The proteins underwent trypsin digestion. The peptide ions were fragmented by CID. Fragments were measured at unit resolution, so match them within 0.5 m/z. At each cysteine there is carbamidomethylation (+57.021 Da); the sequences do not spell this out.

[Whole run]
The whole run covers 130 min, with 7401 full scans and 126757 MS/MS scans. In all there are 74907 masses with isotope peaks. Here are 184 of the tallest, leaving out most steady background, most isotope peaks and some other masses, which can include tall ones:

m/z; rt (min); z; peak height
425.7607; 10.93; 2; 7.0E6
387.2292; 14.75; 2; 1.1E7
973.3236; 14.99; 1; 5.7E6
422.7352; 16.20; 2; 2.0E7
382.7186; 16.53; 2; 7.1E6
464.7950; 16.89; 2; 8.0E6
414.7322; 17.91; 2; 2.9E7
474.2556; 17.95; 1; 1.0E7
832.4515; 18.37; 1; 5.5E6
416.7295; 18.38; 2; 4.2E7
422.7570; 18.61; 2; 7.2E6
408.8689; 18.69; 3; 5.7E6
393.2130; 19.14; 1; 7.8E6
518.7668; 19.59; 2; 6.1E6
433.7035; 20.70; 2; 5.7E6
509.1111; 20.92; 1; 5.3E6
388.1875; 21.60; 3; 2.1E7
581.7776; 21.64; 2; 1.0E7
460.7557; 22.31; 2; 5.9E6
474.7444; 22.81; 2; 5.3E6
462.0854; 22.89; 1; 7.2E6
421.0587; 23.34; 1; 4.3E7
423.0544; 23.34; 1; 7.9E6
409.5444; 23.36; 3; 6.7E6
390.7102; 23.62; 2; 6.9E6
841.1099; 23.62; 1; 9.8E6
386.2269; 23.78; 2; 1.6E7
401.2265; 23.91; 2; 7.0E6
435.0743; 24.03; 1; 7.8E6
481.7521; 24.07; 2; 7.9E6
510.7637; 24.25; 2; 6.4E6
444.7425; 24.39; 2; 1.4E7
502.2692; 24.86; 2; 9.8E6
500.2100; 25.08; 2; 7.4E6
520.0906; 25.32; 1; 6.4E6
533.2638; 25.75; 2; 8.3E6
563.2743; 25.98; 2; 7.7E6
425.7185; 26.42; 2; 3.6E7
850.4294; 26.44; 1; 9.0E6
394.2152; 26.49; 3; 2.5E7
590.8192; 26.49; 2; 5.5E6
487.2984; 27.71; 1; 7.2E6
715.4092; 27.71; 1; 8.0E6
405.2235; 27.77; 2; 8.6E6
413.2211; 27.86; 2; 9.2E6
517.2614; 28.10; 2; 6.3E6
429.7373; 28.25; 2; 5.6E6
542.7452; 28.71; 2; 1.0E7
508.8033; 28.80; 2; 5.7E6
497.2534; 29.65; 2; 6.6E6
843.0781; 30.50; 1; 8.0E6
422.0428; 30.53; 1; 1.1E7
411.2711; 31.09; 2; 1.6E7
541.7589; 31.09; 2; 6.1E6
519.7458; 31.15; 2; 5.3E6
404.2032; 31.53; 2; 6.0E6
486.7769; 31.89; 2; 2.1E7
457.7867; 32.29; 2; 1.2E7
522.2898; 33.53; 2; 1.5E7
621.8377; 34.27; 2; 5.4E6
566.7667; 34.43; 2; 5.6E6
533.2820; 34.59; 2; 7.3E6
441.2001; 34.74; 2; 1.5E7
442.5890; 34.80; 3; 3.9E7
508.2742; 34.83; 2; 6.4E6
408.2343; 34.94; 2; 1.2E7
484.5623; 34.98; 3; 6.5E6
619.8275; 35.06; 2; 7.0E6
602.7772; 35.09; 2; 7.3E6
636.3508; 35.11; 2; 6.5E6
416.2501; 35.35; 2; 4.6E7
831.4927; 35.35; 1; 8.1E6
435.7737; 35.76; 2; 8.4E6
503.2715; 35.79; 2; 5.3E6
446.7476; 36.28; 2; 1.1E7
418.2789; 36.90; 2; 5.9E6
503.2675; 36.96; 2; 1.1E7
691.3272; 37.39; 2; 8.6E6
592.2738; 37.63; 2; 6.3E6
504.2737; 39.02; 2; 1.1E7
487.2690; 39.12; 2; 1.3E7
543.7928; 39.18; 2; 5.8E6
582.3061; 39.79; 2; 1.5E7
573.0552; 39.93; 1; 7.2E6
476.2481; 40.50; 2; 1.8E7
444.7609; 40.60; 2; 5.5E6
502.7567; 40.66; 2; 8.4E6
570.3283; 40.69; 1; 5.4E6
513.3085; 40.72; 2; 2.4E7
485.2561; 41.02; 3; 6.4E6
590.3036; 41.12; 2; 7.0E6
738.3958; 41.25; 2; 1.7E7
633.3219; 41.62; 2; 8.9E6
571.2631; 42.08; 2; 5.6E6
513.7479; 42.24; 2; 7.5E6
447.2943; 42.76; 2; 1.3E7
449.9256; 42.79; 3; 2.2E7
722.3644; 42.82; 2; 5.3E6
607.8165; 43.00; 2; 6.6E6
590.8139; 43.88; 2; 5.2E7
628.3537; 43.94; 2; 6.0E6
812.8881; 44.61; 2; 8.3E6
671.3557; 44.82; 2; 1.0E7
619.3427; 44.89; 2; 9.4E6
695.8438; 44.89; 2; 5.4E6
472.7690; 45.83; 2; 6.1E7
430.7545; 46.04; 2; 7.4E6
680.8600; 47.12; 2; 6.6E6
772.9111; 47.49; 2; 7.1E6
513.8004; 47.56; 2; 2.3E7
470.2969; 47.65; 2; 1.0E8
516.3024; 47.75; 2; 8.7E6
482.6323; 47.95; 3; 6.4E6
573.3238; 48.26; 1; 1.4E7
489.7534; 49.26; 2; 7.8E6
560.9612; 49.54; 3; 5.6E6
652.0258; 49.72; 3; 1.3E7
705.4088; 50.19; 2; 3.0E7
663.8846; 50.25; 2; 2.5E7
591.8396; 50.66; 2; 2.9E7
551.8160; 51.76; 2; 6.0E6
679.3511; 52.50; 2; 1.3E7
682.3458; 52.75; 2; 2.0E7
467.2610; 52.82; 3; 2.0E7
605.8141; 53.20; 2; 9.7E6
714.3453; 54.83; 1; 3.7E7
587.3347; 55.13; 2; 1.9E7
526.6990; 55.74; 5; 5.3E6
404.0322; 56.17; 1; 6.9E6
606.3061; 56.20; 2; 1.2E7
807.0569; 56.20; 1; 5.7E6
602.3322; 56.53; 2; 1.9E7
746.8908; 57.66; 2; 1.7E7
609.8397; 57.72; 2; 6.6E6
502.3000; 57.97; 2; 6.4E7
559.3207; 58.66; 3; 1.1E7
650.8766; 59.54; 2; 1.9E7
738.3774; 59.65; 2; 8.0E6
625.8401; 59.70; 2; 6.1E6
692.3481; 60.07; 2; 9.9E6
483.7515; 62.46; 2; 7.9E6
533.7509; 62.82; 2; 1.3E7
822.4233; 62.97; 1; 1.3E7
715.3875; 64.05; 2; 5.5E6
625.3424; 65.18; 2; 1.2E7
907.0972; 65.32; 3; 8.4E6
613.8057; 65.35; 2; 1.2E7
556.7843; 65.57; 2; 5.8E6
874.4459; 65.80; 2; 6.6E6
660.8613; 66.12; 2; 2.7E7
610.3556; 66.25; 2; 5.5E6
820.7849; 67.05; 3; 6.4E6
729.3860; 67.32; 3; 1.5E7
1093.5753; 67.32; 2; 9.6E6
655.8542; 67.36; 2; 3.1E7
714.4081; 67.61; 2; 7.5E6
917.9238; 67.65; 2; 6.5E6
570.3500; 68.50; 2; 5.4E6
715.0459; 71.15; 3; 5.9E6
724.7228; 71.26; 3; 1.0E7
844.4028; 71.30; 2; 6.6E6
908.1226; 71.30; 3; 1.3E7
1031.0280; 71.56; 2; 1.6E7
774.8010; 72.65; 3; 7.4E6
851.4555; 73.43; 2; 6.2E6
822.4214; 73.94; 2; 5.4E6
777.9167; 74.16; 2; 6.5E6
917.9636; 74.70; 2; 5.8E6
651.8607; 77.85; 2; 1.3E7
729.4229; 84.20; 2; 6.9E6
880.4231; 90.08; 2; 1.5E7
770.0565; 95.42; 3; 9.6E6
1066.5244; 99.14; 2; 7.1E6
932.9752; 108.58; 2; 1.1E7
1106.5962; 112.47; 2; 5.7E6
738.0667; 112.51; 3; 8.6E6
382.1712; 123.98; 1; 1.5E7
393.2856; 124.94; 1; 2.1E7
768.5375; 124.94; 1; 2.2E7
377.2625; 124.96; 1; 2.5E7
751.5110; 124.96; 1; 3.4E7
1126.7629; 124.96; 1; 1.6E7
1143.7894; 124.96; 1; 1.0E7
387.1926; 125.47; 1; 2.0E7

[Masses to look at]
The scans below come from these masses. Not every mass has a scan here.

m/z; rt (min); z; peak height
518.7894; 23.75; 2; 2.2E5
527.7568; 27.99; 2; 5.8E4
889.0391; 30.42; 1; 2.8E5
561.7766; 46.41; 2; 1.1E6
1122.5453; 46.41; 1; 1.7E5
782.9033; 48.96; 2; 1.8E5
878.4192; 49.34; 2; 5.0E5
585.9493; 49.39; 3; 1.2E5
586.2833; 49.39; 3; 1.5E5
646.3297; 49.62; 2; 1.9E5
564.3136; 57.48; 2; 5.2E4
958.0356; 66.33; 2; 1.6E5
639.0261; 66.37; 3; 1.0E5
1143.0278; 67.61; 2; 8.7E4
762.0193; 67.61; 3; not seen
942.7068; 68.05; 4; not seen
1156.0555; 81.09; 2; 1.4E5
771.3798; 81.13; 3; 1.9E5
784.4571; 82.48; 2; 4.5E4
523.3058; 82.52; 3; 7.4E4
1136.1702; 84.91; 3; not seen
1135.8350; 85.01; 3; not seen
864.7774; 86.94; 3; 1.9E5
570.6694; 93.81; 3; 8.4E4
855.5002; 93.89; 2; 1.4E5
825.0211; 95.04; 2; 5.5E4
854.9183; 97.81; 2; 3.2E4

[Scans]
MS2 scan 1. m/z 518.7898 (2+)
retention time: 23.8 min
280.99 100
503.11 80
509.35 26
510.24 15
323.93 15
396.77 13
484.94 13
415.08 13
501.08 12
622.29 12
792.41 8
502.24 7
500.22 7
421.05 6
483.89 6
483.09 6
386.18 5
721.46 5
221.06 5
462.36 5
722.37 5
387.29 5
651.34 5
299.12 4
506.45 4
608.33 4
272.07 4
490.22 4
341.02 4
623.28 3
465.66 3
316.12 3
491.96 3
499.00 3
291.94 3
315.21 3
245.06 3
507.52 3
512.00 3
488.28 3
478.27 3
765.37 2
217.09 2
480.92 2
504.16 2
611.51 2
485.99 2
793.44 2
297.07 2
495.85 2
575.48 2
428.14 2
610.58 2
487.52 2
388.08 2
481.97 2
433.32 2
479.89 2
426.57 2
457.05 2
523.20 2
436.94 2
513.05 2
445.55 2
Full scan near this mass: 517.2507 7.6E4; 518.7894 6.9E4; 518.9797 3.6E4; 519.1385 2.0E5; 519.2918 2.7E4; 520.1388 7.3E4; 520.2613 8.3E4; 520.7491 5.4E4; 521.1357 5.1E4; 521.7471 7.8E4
Matched peaks: 272.07 [y2 +PR], 386.18 [y3 +N], 622.29 [y5 +VH], 721.46 [y6 +V], 792.41 [y7 +A], 396.77 [y7++], 245.06 [b2 +LM], 316.12 [b3 +A], 415.08 [b4 +V], 651.34 [b6 +VH], 765.37 [b7 +N], 217.09 [a2], 623.28 [y5 13C], 793.44 [y7 13C]
Matches:
1. LMAVVHNPR - 0.99

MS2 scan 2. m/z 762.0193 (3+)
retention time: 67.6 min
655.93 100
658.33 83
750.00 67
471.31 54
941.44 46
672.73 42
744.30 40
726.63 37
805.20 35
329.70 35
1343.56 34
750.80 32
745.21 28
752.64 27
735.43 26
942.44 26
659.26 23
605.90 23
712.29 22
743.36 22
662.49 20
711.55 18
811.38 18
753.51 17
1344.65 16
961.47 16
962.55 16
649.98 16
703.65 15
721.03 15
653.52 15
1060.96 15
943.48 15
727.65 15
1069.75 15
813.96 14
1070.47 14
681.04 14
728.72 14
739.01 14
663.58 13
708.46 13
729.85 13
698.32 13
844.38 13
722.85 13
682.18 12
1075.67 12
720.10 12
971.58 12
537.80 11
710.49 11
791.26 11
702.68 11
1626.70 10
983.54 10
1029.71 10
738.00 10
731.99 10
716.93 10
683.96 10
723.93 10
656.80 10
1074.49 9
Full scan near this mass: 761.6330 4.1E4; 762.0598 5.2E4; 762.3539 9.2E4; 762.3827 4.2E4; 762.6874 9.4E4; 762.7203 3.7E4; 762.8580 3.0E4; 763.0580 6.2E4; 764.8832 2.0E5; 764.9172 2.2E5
Matched peaks: 658.33 [y6], 329.70 [y6++], 844.38 [y7 +W], 941.44 [y8 +P], 471.31 [y8++], 698.32 [b6], 811.38 [b7 +I], 1070.47 [b9 +MQ], 1343.56 [b12 +DGT], 672.73 [b12++], 721.03 [b13++ +P], 1626.70 [b14 +W], 813.96 [b14++], 805.20 [b14-H2O++], 659.26 [y6 13C], 1344.65 [b12 13C]
Matches:
1. VPEEGWIMQDGTPWPGNNTR - 0.90

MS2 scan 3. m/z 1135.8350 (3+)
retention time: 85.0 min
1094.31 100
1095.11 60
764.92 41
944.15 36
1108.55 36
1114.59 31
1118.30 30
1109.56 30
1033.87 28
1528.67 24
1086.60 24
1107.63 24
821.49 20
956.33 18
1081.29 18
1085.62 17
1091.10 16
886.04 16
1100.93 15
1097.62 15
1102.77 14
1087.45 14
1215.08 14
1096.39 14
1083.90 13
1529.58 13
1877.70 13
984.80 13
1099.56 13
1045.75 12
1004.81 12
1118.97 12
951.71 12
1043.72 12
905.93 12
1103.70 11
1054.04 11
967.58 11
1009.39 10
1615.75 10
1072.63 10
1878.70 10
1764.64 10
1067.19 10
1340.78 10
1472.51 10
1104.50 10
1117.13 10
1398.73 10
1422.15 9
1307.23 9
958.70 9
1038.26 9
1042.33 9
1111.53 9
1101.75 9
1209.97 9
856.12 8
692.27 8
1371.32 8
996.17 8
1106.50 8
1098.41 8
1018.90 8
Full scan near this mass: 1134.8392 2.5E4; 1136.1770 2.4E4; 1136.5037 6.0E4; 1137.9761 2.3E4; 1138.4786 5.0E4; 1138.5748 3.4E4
Matched peaks: 692.27 [y5], 956.33 [y7 +YT], 1085.62 [y8 +E], 1528.67 [y12], 764.92 [y12++], 821.49 [y13++ +L], 886.04 [y14++ +E], 967.58 [y15++ +Y], 1472.51 [b14], 1764.64 [b16 +YE], 1877.70 [b17 +L], 1307.23 [b23++], 1422.15 [b25-H2O++], 1529.58 [y12 13C], 1878.70 [b17 13C]
Matches:
1. LDDPGSEEDEQGEAYELPAFQEYTFEQLR - 0.90

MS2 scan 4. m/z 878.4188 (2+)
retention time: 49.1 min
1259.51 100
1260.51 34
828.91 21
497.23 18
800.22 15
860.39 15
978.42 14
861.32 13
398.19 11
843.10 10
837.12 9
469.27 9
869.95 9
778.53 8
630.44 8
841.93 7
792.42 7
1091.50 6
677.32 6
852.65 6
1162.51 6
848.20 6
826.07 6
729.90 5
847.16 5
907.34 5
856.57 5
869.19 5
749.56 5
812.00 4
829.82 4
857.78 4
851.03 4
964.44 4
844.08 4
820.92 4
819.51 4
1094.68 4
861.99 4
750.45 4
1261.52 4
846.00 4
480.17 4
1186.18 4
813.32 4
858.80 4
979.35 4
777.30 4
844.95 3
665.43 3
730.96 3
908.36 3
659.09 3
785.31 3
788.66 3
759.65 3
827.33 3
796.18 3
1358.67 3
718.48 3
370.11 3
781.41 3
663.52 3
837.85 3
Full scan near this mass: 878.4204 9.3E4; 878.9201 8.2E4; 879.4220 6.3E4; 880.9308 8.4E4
Matched peaks: 677.32 [y5], 792.42 [y6 +D], 907.34 [y7 +D], 978.42 [y8 +A], 1091.50 [y9 +L], 1162.51 [y10 +A], 1259.51 [y11 +P], 630.44 [y11++], 1358.67 [y12 +V], 828.91 [y15++ +PSN], 398.19 [b4], 497.23 [b5 +V], 665.43 [b7 +PA], 778.53 [b8 +L], 964.44 [b10 +AD], 480.17 [b5-NH3], 469.27 [a5], 908.36 [y7 13C], 979.35 [y8 13C], 1260.51 [y11 13C]
Matches:
1. VPSNVPALADDCDNLR - 0.99

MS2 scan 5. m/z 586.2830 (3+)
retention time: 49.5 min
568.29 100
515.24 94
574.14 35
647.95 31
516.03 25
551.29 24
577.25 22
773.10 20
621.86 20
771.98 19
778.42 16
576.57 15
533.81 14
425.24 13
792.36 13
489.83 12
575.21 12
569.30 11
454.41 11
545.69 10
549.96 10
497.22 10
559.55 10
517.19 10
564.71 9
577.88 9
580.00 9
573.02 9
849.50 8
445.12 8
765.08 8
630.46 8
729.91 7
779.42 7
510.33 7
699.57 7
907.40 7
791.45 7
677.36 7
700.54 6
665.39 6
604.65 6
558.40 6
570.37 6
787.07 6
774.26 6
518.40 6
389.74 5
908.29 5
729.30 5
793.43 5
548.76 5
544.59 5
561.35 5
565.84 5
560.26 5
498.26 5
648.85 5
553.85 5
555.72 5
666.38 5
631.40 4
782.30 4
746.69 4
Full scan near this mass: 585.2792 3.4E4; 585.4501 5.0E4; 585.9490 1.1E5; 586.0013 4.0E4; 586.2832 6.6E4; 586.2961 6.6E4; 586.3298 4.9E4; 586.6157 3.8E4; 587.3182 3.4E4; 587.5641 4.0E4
Matched peaks: 677.36 [y5], 792.36 [y6 +D], 907.40 [y7 +D], 454.41 [y7++], 489.83 [y8++ +A], 497.22 [b5], 665.39 [b7 +PA], 778.42 [b8 +L], 849.50 [b9 +A], 425.24 [b9++], 577.25 [b6-NH3], 580.00 [parent-H2O+++], 779.42 [b8 13C], 793.43 [y6 13C]
Matches:
1. VPSNVPALADDCDNLR with an M+1 precursor - 0.90

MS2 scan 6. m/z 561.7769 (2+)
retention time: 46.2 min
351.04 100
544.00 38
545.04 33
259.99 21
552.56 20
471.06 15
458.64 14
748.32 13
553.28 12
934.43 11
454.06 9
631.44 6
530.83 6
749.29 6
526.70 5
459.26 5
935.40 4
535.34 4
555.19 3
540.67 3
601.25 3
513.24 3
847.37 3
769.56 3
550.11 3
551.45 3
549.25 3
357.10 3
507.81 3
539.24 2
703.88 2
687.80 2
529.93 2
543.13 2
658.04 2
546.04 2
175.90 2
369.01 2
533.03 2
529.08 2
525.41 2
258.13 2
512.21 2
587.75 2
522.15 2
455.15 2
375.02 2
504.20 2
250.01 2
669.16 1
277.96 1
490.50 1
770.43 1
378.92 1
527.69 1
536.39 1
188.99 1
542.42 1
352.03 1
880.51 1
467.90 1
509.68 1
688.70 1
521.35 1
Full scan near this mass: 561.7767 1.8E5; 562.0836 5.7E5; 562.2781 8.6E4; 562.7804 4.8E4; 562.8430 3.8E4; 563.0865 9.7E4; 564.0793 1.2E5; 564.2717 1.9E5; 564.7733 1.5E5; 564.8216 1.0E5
Matched peaks: 454.06 [y4], 601.25 [y5 +F], 748.32 [y6 +F], 847.37 [y7 +V], 934.43 [y8 +S], 458.64 [y8-H2O++], 357.10 [b4-H2O], 552.56 [parent-H2O++], 455.15 [y4 13C], 749.29 [y6 13C], 935.40 [y8 13C]
Matches:
1. TSSVFFSGYK - 0.98

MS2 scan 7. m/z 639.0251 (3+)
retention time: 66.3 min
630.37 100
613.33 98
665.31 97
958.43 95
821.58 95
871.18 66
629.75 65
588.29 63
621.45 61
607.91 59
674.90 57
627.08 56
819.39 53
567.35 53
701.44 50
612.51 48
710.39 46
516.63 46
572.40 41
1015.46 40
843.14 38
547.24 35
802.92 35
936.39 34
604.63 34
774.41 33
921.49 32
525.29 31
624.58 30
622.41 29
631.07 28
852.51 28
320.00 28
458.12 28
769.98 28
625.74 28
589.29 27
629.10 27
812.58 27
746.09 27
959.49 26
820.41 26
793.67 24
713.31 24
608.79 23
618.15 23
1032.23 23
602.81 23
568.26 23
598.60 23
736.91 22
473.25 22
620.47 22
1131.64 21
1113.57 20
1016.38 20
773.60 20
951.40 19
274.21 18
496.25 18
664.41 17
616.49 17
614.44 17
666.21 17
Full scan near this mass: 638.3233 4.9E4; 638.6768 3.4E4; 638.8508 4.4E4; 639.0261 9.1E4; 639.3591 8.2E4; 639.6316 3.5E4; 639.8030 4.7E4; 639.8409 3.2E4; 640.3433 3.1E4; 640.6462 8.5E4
Matched peaks: 274.21 [y2 +VR], 473.25 [y4 +QA], 588.29 [y5 +D], 701.44 [y6 +L], 516.63 [y9++ +PYA], 624.58 [y11++ +NT], 674.90 [y12++ +T], 710.39 [y13++ +A], 746.09 [y14++ +A], 802.92 [y15++ +L], 496.25 [b5], 572.40 [b11++], 607.91 [b12++ +A], 664.41 [b13++ +L], 821.58 [b16++ +DQA], 871.18 [b17++ +V], 812.58 [b16-H2O++], 567.35 [b6 or y10++], 589.29 [y5 13C]
Matches:
1. VLVLAATNTPYALDQAVR - 0.99

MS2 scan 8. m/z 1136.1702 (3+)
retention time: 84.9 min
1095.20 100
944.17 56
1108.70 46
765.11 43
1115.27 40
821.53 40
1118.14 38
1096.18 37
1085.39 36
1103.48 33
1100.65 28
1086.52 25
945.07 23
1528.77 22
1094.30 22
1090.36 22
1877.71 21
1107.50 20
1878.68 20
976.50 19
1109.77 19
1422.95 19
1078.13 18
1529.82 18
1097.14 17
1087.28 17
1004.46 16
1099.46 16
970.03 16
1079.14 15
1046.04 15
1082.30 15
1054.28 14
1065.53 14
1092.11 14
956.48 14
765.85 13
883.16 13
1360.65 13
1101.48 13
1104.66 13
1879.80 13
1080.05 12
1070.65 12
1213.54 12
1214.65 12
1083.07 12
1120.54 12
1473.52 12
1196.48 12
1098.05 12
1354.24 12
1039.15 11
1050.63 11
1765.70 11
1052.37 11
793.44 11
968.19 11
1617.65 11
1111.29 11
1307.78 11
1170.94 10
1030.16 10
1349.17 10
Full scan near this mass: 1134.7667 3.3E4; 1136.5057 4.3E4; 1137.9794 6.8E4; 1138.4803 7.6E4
Matched peaks: 793.44 [y6], 956.48 [y7 +Y], 1085.39 [y8 +E], 1213.54 [y9 +Q], 1360.65 [y10 +F], 1528.77 [y12 +PA], 765.11 [y12++], 821.53 [y13++ +L], 883.16 [b16++], 1877.71 [b17 +L], 1196.48 [y9-NH3], 1086.52 [y8 13C], 1529.82 [y12 13C], 1878.68 [b17 13C]
Matches:
1. LDDPGSEEDEQGEAYELPAFQEYTFEQLR with an M+1 precursor - 0.90

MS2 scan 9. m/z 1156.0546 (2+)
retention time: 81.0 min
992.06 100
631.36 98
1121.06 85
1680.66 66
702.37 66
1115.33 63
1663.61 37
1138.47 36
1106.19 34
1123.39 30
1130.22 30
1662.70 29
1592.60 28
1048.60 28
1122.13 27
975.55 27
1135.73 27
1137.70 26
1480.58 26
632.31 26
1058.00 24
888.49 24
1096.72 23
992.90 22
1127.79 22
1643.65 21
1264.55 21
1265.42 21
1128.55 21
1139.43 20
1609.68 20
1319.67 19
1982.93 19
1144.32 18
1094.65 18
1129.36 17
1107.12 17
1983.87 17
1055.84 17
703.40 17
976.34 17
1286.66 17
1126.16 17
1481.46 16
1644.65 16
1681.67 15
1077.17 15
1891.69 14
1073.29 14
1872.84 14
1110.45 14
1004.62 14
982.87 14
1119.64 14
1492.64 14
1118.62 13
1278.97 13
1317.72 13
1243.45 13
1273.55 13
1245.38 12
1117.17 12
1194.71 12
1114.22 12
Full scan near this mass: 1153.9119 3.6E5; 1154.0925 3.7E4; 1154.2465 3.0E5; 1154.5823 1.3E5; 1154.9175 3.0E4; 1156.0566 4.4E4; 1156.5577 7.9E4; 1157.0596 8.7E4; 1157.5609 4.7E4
Matched peaks: 631.36 [y5], 702.37 [y6 +A], 888.49 [y7 +W], 975.55 [y8 +S], 1264.55 [y10 +EC], 1480.58 [y12 +SE], 1643.65 [y13 +Y], 1982.93 [y16 +PLE], 992.06 [y16++], 1048.60 [y17++ +L], 1609.68 [b13], 1680.66 [b14 +A], 1592.60 [b13-NH3], 1662.70 [b14-H2O], 1663.61 [b14-NH3], 1872.84 [b16-H2O], 632.31 [y5 13C], 703.40 [y6 13C], 1265.42 [y10 13C], 1481.46 [y12 13C], 1644.65 [y13 13C], 1681.67 [b14 13C], 1983.87 [y16 13C]
Matches:
1. NTLPLEYSEECSWAPIFVR - 0.99

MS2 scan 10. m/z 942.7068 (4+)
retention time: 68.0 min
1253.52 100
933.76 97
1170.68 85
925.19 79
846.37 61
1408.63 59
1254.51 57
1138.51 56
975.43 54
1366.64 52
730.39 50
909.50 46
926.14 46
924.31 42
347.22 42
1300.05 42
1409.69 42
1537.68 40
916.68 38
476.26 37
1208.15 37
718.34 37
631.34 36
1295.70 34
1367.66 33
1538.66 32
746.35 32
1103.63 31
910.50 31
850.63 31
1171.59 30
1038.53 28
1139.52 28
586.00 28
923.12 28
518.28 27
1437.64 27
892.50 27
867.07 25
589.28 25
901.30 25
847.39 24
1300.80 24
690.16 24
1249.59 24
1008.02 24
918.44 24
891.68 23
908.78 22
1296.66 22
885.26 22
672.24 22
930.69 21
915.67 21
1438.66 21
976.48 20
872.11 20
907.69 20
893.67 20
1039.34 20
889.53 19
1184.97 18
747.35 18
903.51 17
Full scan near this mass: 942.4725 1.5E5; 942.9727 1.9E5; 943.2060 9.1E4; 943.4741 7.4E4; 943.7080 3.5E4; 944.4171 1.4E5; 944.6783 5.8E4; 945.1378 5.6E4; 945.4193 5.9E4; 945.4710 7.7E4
Matched peaks: none
Matches: none found

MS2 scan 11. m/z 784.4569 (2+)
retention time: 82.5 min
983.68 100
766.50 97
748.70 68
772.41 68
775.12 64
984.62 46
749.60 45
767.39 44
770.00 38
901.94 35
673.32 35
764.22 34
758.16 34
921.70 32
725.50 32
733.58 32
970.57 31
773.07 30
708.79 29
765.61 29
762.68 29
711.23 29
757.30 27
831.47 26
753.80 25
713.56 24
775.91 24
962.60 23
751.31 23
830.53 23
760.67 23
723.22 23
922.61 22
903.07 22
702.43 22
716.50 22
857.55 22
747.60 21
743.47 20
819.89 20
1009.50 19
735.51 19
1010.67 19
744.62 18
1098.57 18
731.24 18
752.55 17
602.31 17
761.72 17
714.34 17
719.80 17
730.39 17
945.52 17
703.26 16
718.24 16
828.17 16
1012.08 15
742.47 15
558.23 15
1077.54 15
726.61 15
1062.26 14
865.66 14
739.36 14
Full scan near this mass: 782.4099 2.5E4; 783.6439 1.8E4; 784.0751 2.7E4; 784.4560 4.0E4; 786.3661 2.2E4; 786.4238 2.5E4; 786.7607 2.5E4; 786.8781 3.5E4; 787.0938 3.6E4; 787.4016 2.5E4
Matched peaks: 602.31 [y6], 673.32 [y7 +A], 857.55 [y9 +AL], 970.57 [y10 +L], 1098.57 [y11 +Q], 711.23 [b6], 775.12 [parent-H2O++]
Matches:
1. LNELQLALAAALAEK - 0.90

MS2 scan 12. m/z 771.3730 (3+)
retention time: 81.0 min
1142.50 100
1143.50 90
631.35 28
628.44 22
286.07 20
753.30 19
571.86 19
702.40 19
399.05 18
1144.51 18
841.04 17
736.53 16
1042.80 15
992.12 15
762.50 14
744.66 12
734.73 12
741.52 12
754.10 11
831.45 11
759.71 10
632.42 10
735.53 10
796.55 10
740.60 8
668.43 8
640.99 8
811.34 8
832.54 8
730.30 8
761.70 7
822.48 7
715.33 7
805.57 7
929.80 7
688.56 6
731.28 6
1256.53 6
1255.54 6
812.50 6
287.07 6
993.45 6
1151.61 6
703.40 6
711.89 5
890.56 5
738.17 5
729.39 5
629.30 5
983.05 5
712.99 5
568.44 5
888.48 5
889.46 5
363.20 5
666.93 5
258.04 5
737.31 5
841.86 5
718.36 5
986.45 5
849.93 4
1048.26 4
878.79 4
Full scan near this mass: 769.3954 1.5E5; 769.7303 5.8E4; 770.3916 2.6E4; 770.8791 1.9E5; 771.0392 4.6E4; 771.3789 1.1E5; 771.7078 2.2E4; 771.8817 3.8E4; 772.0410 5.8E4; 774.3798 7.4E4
Matched peaks: 631.35 [y5], 702.40 [y6 +A], 888.48 [y7 +W], 568.44 [y9++ +CS], 740.60 [y12++ +SEE], 822.48 [y13++ +Y], 992.12 [y16++ +PLE], 668.43 [b6], 831.45 [b7 +Y], 841.04 [b14++], 796.55 [b13-H2O++], 632.42 [y5 13C]
Matches:
1. NTLPLEYSEECSWAPIFVR with an M+1 precursor - 0.90

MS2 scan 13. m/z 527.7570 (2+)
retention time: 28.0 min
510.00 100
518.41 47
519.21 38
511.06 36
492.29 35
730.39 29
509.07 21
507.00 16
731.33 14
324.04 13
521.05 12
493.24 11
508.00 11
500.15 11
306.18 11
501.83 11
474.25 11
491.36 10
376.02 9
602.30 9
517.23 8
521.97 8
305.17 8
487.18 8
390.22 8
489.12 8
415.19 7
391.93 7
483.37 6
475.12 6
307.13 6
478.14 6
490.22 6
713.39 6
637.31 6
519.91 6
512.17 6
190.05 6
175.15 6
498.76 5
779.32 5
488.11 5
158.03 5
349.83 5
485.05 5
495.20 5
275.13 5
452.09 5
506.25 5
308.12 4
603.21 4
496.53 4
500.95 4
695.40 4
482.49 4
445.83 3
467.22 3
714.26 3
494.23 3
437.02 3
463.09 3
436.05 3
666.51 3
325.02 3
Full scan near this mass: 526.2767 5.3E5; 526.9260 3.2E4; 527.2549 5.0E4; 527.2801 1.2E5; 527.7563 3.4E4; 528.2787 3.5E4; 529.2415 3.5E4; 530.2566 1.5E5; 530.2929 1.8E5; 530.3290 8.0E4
Matched peaks: 275.13 [y3 +GAK], 390.22 [y4 +D], 489.12 [y5 +V], 602.30 [y6 +L], 730.39 [y7 +Q], 324.04 [b2 +YC], 452.09 [b3 +Q], 779.32 [b6 +LVD], 713.39 [y7-NH3], 306.18 [b2-H2O], 518.41 [parent-H2O++], 603.21 [y6 13C], 714.26 [y7-NH3 13C], 731.33 [y7 13C]
Matches:
1. YCQLVDGAK with an M+1 precursor - 0.99

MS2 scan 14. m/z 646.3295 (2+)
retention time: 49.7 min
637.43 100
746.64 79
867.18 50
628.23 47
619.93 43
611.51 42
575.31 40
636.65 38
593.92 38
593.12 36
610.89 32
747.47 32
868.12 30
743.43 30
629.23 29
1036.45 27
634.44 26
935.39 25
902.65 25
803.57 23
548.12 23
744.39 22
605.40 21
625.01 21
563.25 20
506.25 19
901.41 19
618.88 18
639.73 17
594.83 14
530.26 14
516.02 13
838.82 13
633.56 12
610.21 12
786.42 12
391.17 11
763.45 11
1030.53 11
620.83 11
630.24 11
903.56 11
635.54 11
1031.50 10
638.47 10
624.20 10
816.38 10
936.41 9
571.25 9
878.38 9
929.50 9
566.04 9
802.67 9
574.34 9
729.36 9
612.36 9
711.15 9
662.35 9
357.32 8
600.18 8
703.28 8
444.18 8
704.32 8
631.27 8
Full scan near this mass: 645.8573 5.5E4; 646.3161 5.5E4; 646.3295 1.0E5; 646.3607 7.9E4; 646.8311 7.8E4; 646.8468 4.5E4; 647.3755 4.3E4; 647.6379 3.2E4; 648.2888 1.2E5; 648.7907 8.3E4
Matched peaks: 391.17 [y3 +PFK], 506.25 [y4 +D], 563.25 [y5 +G], 662.35 [y6 +V], 763.45 [y7 +T], 878.38 [y8 +D], 935.39 [y9 +G], 1036.45 [y10 +T], 575.31 [y11++ +I], 610.89 [y12++ +A], 357.32 [b4], 729.36 [b8], 786.42 [b9 +G], 901.41 [b10 +D], 637.43 [parent-H2O++], 936.41 [y9 13C]
Matches:
1. AAITGDTVGDPFK - 0.99

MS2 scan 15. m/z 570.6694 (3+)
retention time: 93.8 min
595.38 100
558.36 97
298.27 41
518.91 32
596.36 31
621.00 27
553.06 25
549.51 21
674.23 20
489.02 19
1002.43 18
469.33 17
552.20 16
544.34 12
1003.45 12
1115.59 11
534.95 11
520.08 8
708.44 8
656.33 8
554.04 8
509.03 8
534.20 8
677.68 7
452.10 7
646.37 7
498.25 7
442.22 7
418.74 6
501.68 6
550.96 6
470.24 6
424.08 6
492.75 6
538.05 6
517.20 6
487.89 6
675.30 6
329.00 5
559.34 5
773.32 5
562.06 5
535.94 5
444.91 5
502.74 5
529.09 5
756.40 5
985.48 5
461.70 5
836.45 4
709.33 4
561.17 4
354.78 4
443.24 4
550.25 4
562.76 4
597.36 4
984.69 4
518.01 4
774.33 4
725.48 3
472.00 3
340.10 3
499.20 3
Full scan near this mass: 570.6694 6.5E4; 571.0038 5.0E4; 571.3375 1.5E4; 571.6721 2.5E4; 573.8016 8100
Matched peaks: 498.25 [y4], 595.38 [y5 +P], 298.27 [y5++], 708.44 [y6 +L], 836.45 [y7 +Q], 418.74 [y7++], 469.33 [y8++ +T], 518.91 [y9++ +V], 621.00 [y11++ +GF], 674.23 [b6], 773.32 [b7 +V], 1002.43 [b9 +TQ], 1115.59 [b10 +L], 558.36 [b10++], 340.10 [b3-NH3], 656.33 [b6-H2O], 756.40 [b7-NH3], 985.48 [b9-NH3], 549.51 [b10-H2O++], 596.36 [y5 13C], 675.30 [b6 13C], 709.33 [y6 13C], 1003.45 [b9 13C]
Matches:
1. ENILGFVTQLPPLLR - 0.99

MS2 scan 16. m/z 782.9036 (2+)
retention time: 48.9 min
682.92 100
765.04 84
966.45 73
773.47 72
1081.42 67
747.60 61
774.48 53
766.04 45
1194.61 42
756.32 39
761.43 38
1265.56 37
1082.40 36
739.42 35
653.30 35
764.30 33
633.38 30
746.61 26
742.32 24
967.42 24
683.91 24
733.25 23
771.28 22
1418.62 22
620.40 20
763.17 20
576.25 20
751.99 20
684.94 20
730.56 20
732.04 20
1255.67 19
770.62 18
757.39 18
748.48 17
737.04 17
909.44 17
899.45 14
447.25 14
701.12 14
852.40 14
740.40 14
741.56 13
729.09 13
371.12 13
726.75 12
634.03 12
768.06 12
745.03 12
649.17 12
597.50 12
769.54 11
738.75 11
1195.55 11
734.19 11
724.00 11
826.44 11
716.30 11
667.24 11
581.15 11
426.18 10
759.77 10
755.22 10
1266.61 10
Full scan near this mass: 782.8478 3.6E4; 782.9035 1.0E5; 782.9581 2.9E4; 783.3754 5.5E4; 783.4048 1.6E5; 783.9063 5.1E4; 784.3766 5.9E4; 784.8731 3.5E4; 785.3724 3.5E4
Matched peaks: 447.25 [y3 +HYK], 576.25 [y4 +E], 739.42 [y5 +Y], 852.40 [y6 +L], 909.44 [y7 +G], 966.45 [y8 +G], 1081.42 [y9 +D], 1194.61 [y10 +L], 1265.56 [y11 +A], 633.38 [y11++], 682.92 [y12++ +V], 371.12 [b4], 826.44 [b9], 1255.67 [b12 +YEH], 1418.62 [b13 +Y], 773.47 [parent-H2O++], 740.40 [y5 13C], 967.42 [y8 13C], 1082.40 [y9 13C], 1195.55 [y10 13C], 1266.61 [y11 13C]
Matches:
1. TVVALDGGLYEHYK - 0.80
2. TVVAIDGGLYEHYK - 0.15

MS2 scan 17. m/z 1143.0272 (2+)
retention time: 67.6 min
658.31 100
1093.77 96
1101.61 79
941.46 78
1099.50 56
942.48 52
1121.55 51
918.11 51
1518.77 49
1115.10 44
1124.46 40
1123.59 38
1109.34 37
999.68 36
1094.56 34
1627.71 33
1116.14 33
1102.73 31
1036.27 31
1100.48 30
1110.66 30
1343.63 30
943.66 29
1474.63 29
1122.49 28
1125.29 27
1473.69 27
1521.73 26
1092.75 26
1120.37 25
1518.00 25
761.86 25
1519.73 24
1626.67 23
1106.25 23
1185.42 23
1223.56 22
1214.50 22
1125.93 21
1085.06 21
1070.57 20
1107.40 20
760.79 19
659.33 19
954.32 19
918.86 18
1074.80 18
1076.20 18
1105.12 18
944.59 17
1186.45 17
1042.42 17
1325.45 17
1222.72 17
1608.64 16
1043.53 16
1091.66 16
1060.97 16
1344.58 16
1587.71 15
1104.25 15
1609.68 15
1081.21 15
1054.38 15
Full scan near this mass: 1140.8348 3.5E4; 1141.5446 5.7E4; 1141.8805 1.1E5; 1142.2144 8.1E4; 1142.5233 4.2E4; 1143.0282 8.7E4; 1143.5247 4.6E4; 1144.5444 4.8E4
Matched peaks: 658.31 [y6], 941.46 [y8 +PW], 1042.42 [y9 +T], 1099.50 [y10 +G], 1214.50 [y11 +D], 1473.69 [y13 +MQ], 1070.57 [b9], 1185.42 [b10 +D], 1343.63 [b12 +GT], 1626.67 [b14 +PW], 1608.64 [b14-H2O], 659.33 [y6 13C], 1100.48 [y10 13C], 1186.45 [b10 13C], 1344.58 [b12 13C], 1474.63 [y13 13C]
Matches:
1. VPEEGWIMQDGTPWPGNNTR with an M+1 precursor - 0.90

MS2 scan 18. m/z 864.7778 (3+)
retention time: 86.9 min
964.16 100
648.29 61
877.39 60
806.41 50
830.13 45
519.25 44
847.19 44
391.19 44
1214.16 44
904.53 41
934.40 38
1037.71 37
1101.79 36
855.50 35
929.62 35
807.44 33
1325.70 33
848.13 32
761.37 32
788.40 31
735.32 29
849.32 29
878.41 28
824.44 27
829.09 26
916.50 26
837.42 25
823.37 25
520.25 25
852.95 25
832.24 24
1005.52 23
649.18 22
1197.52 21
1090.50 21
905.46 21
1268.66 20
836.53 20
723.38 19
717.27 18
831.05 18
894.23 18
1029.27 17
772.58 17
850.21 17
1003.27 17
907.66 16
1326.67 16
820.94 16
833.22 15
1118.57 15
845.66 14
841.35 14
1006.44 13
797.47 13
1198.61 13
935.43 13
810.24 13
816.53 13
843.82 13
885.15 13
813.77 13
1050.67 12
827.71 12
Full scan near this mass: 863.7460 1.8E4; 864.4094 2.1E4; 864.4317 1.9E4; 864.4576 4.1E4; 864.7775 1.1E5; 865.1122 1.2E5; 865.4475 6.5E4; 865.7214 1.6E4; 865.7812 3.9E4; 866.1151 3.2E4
Matched peaks: 391.19 [y4], 519.25 [y5 +K], 648.29 [y6 +E], 761.37 [y7 +L], 830.13 [y16++], 894.23 [y18++ +AG], 929.62 [y19++ +A], 1003.27 [y20++ +F], 735.32 [b8], 806.41 [b9 +A], 877.39 [b10 +A], 934.40 [b11 +G], 1118.57 [b13 +PS], 916.50 [b20++], 1037.71 [b22++ +LE], 1101.79 [b23++ +K], 1214.16 [b26++ +PGA], 772.58 [y15-H2O++], 820.94 [y16-H2O++], 885.15 [y18-H2O++], 717.27 [b8-H2O], 907.66 [b20-H2O++], 964.16 [b21-H2O++], 649.18 [y6 13C], 807.44 [b9 13C], 878.41 [b10 13C], 935.43 [b11 13C]
Matches:
1. ASATDAAFAAGPSLDGLTLTLEKPGAF - 0.45
2. ASATDAAFAAGPSLDGLTITLEKPGAF - 0.45

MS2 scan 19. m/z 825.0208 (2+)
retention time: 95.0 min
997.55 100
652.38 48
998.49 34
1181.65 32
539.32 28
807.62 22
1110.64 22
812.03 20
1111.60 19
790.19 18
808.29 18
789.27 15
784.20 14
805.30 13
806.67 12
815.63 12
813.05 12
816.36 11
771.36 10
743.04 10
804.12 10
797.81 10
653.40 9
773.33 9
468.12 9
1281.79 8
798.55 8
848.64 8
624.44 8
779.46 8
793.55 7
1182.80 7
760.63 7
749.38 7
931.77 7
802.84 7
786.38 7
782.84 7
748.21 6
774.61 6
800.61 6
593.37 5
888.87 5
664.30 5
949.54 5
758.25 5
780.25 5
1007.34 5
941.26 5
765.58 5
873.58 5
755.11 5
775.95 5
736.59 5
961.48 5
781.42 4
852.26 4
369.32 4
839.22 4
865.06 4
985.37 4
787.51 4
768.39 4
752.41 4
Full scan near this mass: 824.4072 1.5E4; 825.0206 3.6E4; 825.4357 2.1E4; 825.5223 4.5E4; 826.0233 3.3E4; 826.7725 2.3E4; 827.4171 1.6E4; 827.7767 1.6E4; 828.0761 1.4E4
Matched peaks: 997.55 [y9], 1110.64 [y10 +I], 1181.65 [y11 +A], 369.32 [b4], 468.12 [b5 +V], 539.32 [b6 +A], 652.38 [b7 +I], 749.38 [b8 +P], 949.54 [b10 +IS], 624.44 [a7], 653.40 [b7 13C], 998.49 [y9 13C], 1111.60 [y10 13C], 1182.80 [y11 13C]
Matches:
1. AIALVAIPISLALLDR - 0.99

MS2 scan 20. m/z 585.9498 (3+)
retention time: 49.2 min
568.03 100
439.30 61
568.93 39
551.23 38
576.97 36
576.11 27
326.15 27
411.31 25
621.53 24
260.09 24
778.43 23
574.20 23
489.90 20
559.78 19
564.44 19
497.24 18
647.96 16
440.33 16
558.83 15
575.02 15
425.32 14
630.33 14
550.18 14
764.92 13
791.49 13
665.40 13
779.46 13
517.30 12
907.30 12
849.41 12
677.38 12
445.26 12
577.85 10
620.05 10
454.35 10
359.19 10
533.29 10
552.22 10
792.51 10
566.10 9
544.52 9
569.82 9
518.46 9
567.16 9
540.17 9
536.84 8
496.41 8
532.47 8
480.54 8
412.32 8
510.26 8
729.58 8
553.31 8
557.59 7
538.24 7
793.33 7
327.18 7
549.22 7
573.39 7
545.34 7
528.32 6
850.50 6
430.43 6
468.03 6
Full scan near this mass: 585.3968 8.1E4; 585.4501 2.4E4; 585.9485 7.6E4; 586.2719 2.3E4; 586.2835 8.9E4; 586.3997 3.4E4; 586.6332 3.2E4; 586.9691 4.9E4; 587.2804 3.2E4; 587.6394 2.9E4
Same neutral mass as scan 4, in a different charge state and at about the same time. The peaks in common include that scan's b5, b7, b8, y5, y7 and y11++.
Matched peaks: 517.30 [y4], 677.38 [y5 +C], 907.30 [y7 +DD], 454.35 [y7++], 489.90 [y8++ +A], 630.33 [y11++ +PAL], 497.24 [b5], 665.40 [b7 +PA], 778.43 [b8 +L], 849.41 [b9 +A], 425.32 [b9++], 791.49 [b15++], 779.46 [b8 13C], 850.50 [b9 13C]
Matches:
1. VPSNVPALADDCDNLR - 0.90

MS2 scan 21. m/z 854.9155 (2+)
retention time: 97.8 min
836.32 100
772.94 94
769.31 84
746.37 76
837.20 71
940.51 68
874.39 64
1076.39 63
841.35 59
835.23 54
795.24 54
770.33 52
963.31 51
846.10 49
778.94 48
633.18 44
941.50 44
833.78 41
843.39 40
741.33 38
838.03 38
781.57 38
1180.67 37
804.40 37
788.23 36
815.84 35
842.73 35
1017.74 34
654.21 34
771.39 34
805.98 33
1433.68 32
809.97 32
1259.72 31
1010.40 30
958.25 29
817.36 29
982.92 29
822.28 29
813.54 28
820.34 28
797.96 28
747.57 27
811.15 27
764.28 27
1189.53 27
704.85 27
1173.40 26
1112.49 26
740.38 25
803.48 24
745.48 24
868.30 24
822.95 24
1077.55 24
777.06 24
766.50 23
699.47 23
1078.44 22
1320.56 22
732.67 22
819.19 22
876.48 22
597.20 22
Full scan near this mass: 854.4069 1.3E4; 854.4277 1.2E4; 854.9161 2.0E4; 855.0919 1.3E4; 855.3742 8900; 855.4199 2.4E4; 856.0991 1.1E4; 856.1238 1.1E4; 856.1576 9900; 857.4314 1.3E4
Matched peaks: 633.18 [y5], 764.28 [y6 +M], 835.23 [y7 +A], 963.31 [y8 +Q], 1076.39 [y9 +L], 1189.53 [y10 +L], 1433.68 [y12 +PF], 746.37 [b6], 874.39 [b7 +Q], 1320.56 [b11], 1173.40 [b10-H2O], 846.10 [parent-H2O++], 747.57 [b6 13C], 1077.55 [y9 13C]
Matches:
1. FQPFLLQAMDELQE - 0.99

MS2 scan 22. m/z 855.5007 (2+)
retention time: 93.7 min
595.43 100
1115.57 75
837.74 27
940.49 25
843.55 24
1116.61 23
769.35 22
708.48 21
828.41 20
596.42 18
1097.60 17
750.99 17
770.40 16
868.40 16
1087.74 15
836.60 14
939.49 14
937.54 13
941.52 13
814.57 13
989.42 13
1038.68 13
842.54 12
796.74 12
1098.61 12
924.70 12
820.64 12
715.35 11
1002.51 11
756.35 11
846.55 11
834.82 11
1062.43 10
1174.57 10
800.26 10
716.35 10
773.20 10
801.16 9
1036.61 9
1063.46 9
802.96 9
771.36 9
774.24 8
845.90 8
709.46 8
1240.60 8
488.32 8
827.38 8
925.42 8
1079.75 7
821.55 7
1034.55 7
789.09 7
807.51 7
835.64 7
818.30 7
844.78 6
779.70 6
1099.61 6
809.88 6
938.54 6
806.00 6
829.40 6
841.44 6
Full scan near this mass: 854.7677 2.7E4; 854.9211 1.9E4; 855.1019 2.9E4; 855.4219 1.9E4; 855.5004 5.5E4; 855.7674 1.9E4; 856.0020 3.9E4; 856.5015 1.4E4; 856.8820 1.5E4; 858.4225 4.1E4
Same neutral mass as scan 15, at another charge and at about the same time. The peaks in common include that scan's b9, b10, y5, y6 and y7.
Matched peaks: 595.43 [y5], 708.48 [y6 +L], 836.60 [y7 +Q], 937.54 [y8 +T], 1036.61 [y9 +V], 1240.60 [y11 +GF], 1002.51 [b9], 1115.57 [b10 +L], 756.35 [b7-NH3], 1097.60 [b10-H2O], 846.55 [parent-H2O++], 596.42 [y5 13C], 709.46 [y6 13C], 938.54 [y8 13C], 1116.61 [b10 13C]
Matches:
1. ENILGFVTQLPPLLR - 0.90

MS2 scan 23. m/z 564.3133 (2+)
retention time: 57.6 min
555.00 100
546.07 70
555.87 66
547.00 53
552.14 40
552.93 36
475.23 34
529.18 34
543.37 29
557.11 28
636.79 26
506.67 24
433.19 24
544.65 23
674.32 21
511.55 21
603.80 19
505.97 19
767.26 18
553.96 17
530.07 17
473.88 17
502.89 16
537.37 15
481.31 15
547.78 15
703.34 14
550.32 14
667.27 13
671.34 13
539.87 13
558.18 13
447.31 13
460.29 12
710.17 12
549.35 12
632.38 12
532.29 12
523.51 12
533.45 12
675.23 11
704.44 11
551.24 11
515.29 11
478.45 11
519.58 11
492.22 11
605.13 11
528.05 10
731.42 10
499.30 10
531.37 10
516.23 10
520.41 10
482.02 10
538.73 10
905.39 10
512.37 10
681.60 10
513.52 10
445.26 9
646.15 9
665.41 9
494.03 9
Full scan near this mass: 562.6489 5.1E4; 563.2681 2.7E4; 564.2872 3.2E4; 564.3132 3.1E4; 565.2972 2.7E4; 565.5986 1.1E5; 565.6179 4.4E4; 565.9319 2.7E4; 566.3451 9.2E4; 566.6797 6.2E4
Matched peaks: none
Matches: no confident match

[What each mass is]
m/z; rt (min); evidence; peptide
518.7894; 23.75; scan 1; LMAVVHNPR
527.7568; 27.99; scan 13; YCQLVDGAK with an M+1 precursor
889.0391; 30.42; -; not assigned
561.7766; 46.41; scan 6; TSSVFFSGYK
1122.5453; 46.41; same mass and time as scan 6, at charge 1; TSSVFFSGYK
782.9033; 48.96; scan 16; TVVALDGGLYEHYK (I or L uncertain)
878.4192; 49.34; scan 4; VPSNVPALADDCDNLR
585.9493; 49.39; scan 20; VPSNVPALADDCDNLR
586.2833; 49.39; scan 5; VPSNVPALADDCDNLR with an M+1 precursor
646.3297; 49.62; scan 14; AAITGDTVGDPFK
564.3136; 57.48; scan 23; not assigned
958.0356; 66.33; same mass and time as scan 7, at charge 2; VLVLAATNTPYALDQAVR
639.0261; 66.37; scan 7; VLVLAATNTPYALDQAVR
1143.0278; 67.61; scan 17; VPEEGWIMQDGTPWPGNNTR with an M+1 precursor
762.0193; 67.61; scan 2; VPEEGWIMQDGTPWPGNNTR
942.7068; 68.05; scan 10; not assigned
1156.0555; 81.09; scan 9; NTLPLEYSEECSWAPIFVR
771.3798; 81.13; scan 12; NTLPLEYSEECSWAPIFVR with an M+1 precursor
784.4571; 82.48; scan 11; LNELQLALAAALAEK
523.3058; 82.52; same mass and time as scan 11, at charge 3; LNELQLALAAALAEK
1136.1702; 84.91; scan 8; LDDPGSEEDEQGEAYELPAFQEYTFEQLR with an M+1 precursor
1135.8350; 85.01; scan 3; LDDPGSEEDEQGEAYELPAFQEYTFEQLR
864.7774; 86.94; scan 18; ASATDAAFAAGPSLDGLTLTLEKPGAF (I or L uncertain)
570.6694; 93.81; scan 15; ENILGFVTQLPPLLR
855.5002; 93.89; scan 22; ENILGFVTQLPPLLR
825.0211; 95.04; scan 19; AIALVAIPISLALLDR
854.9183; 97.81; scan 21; FQPFLLQAMDELQE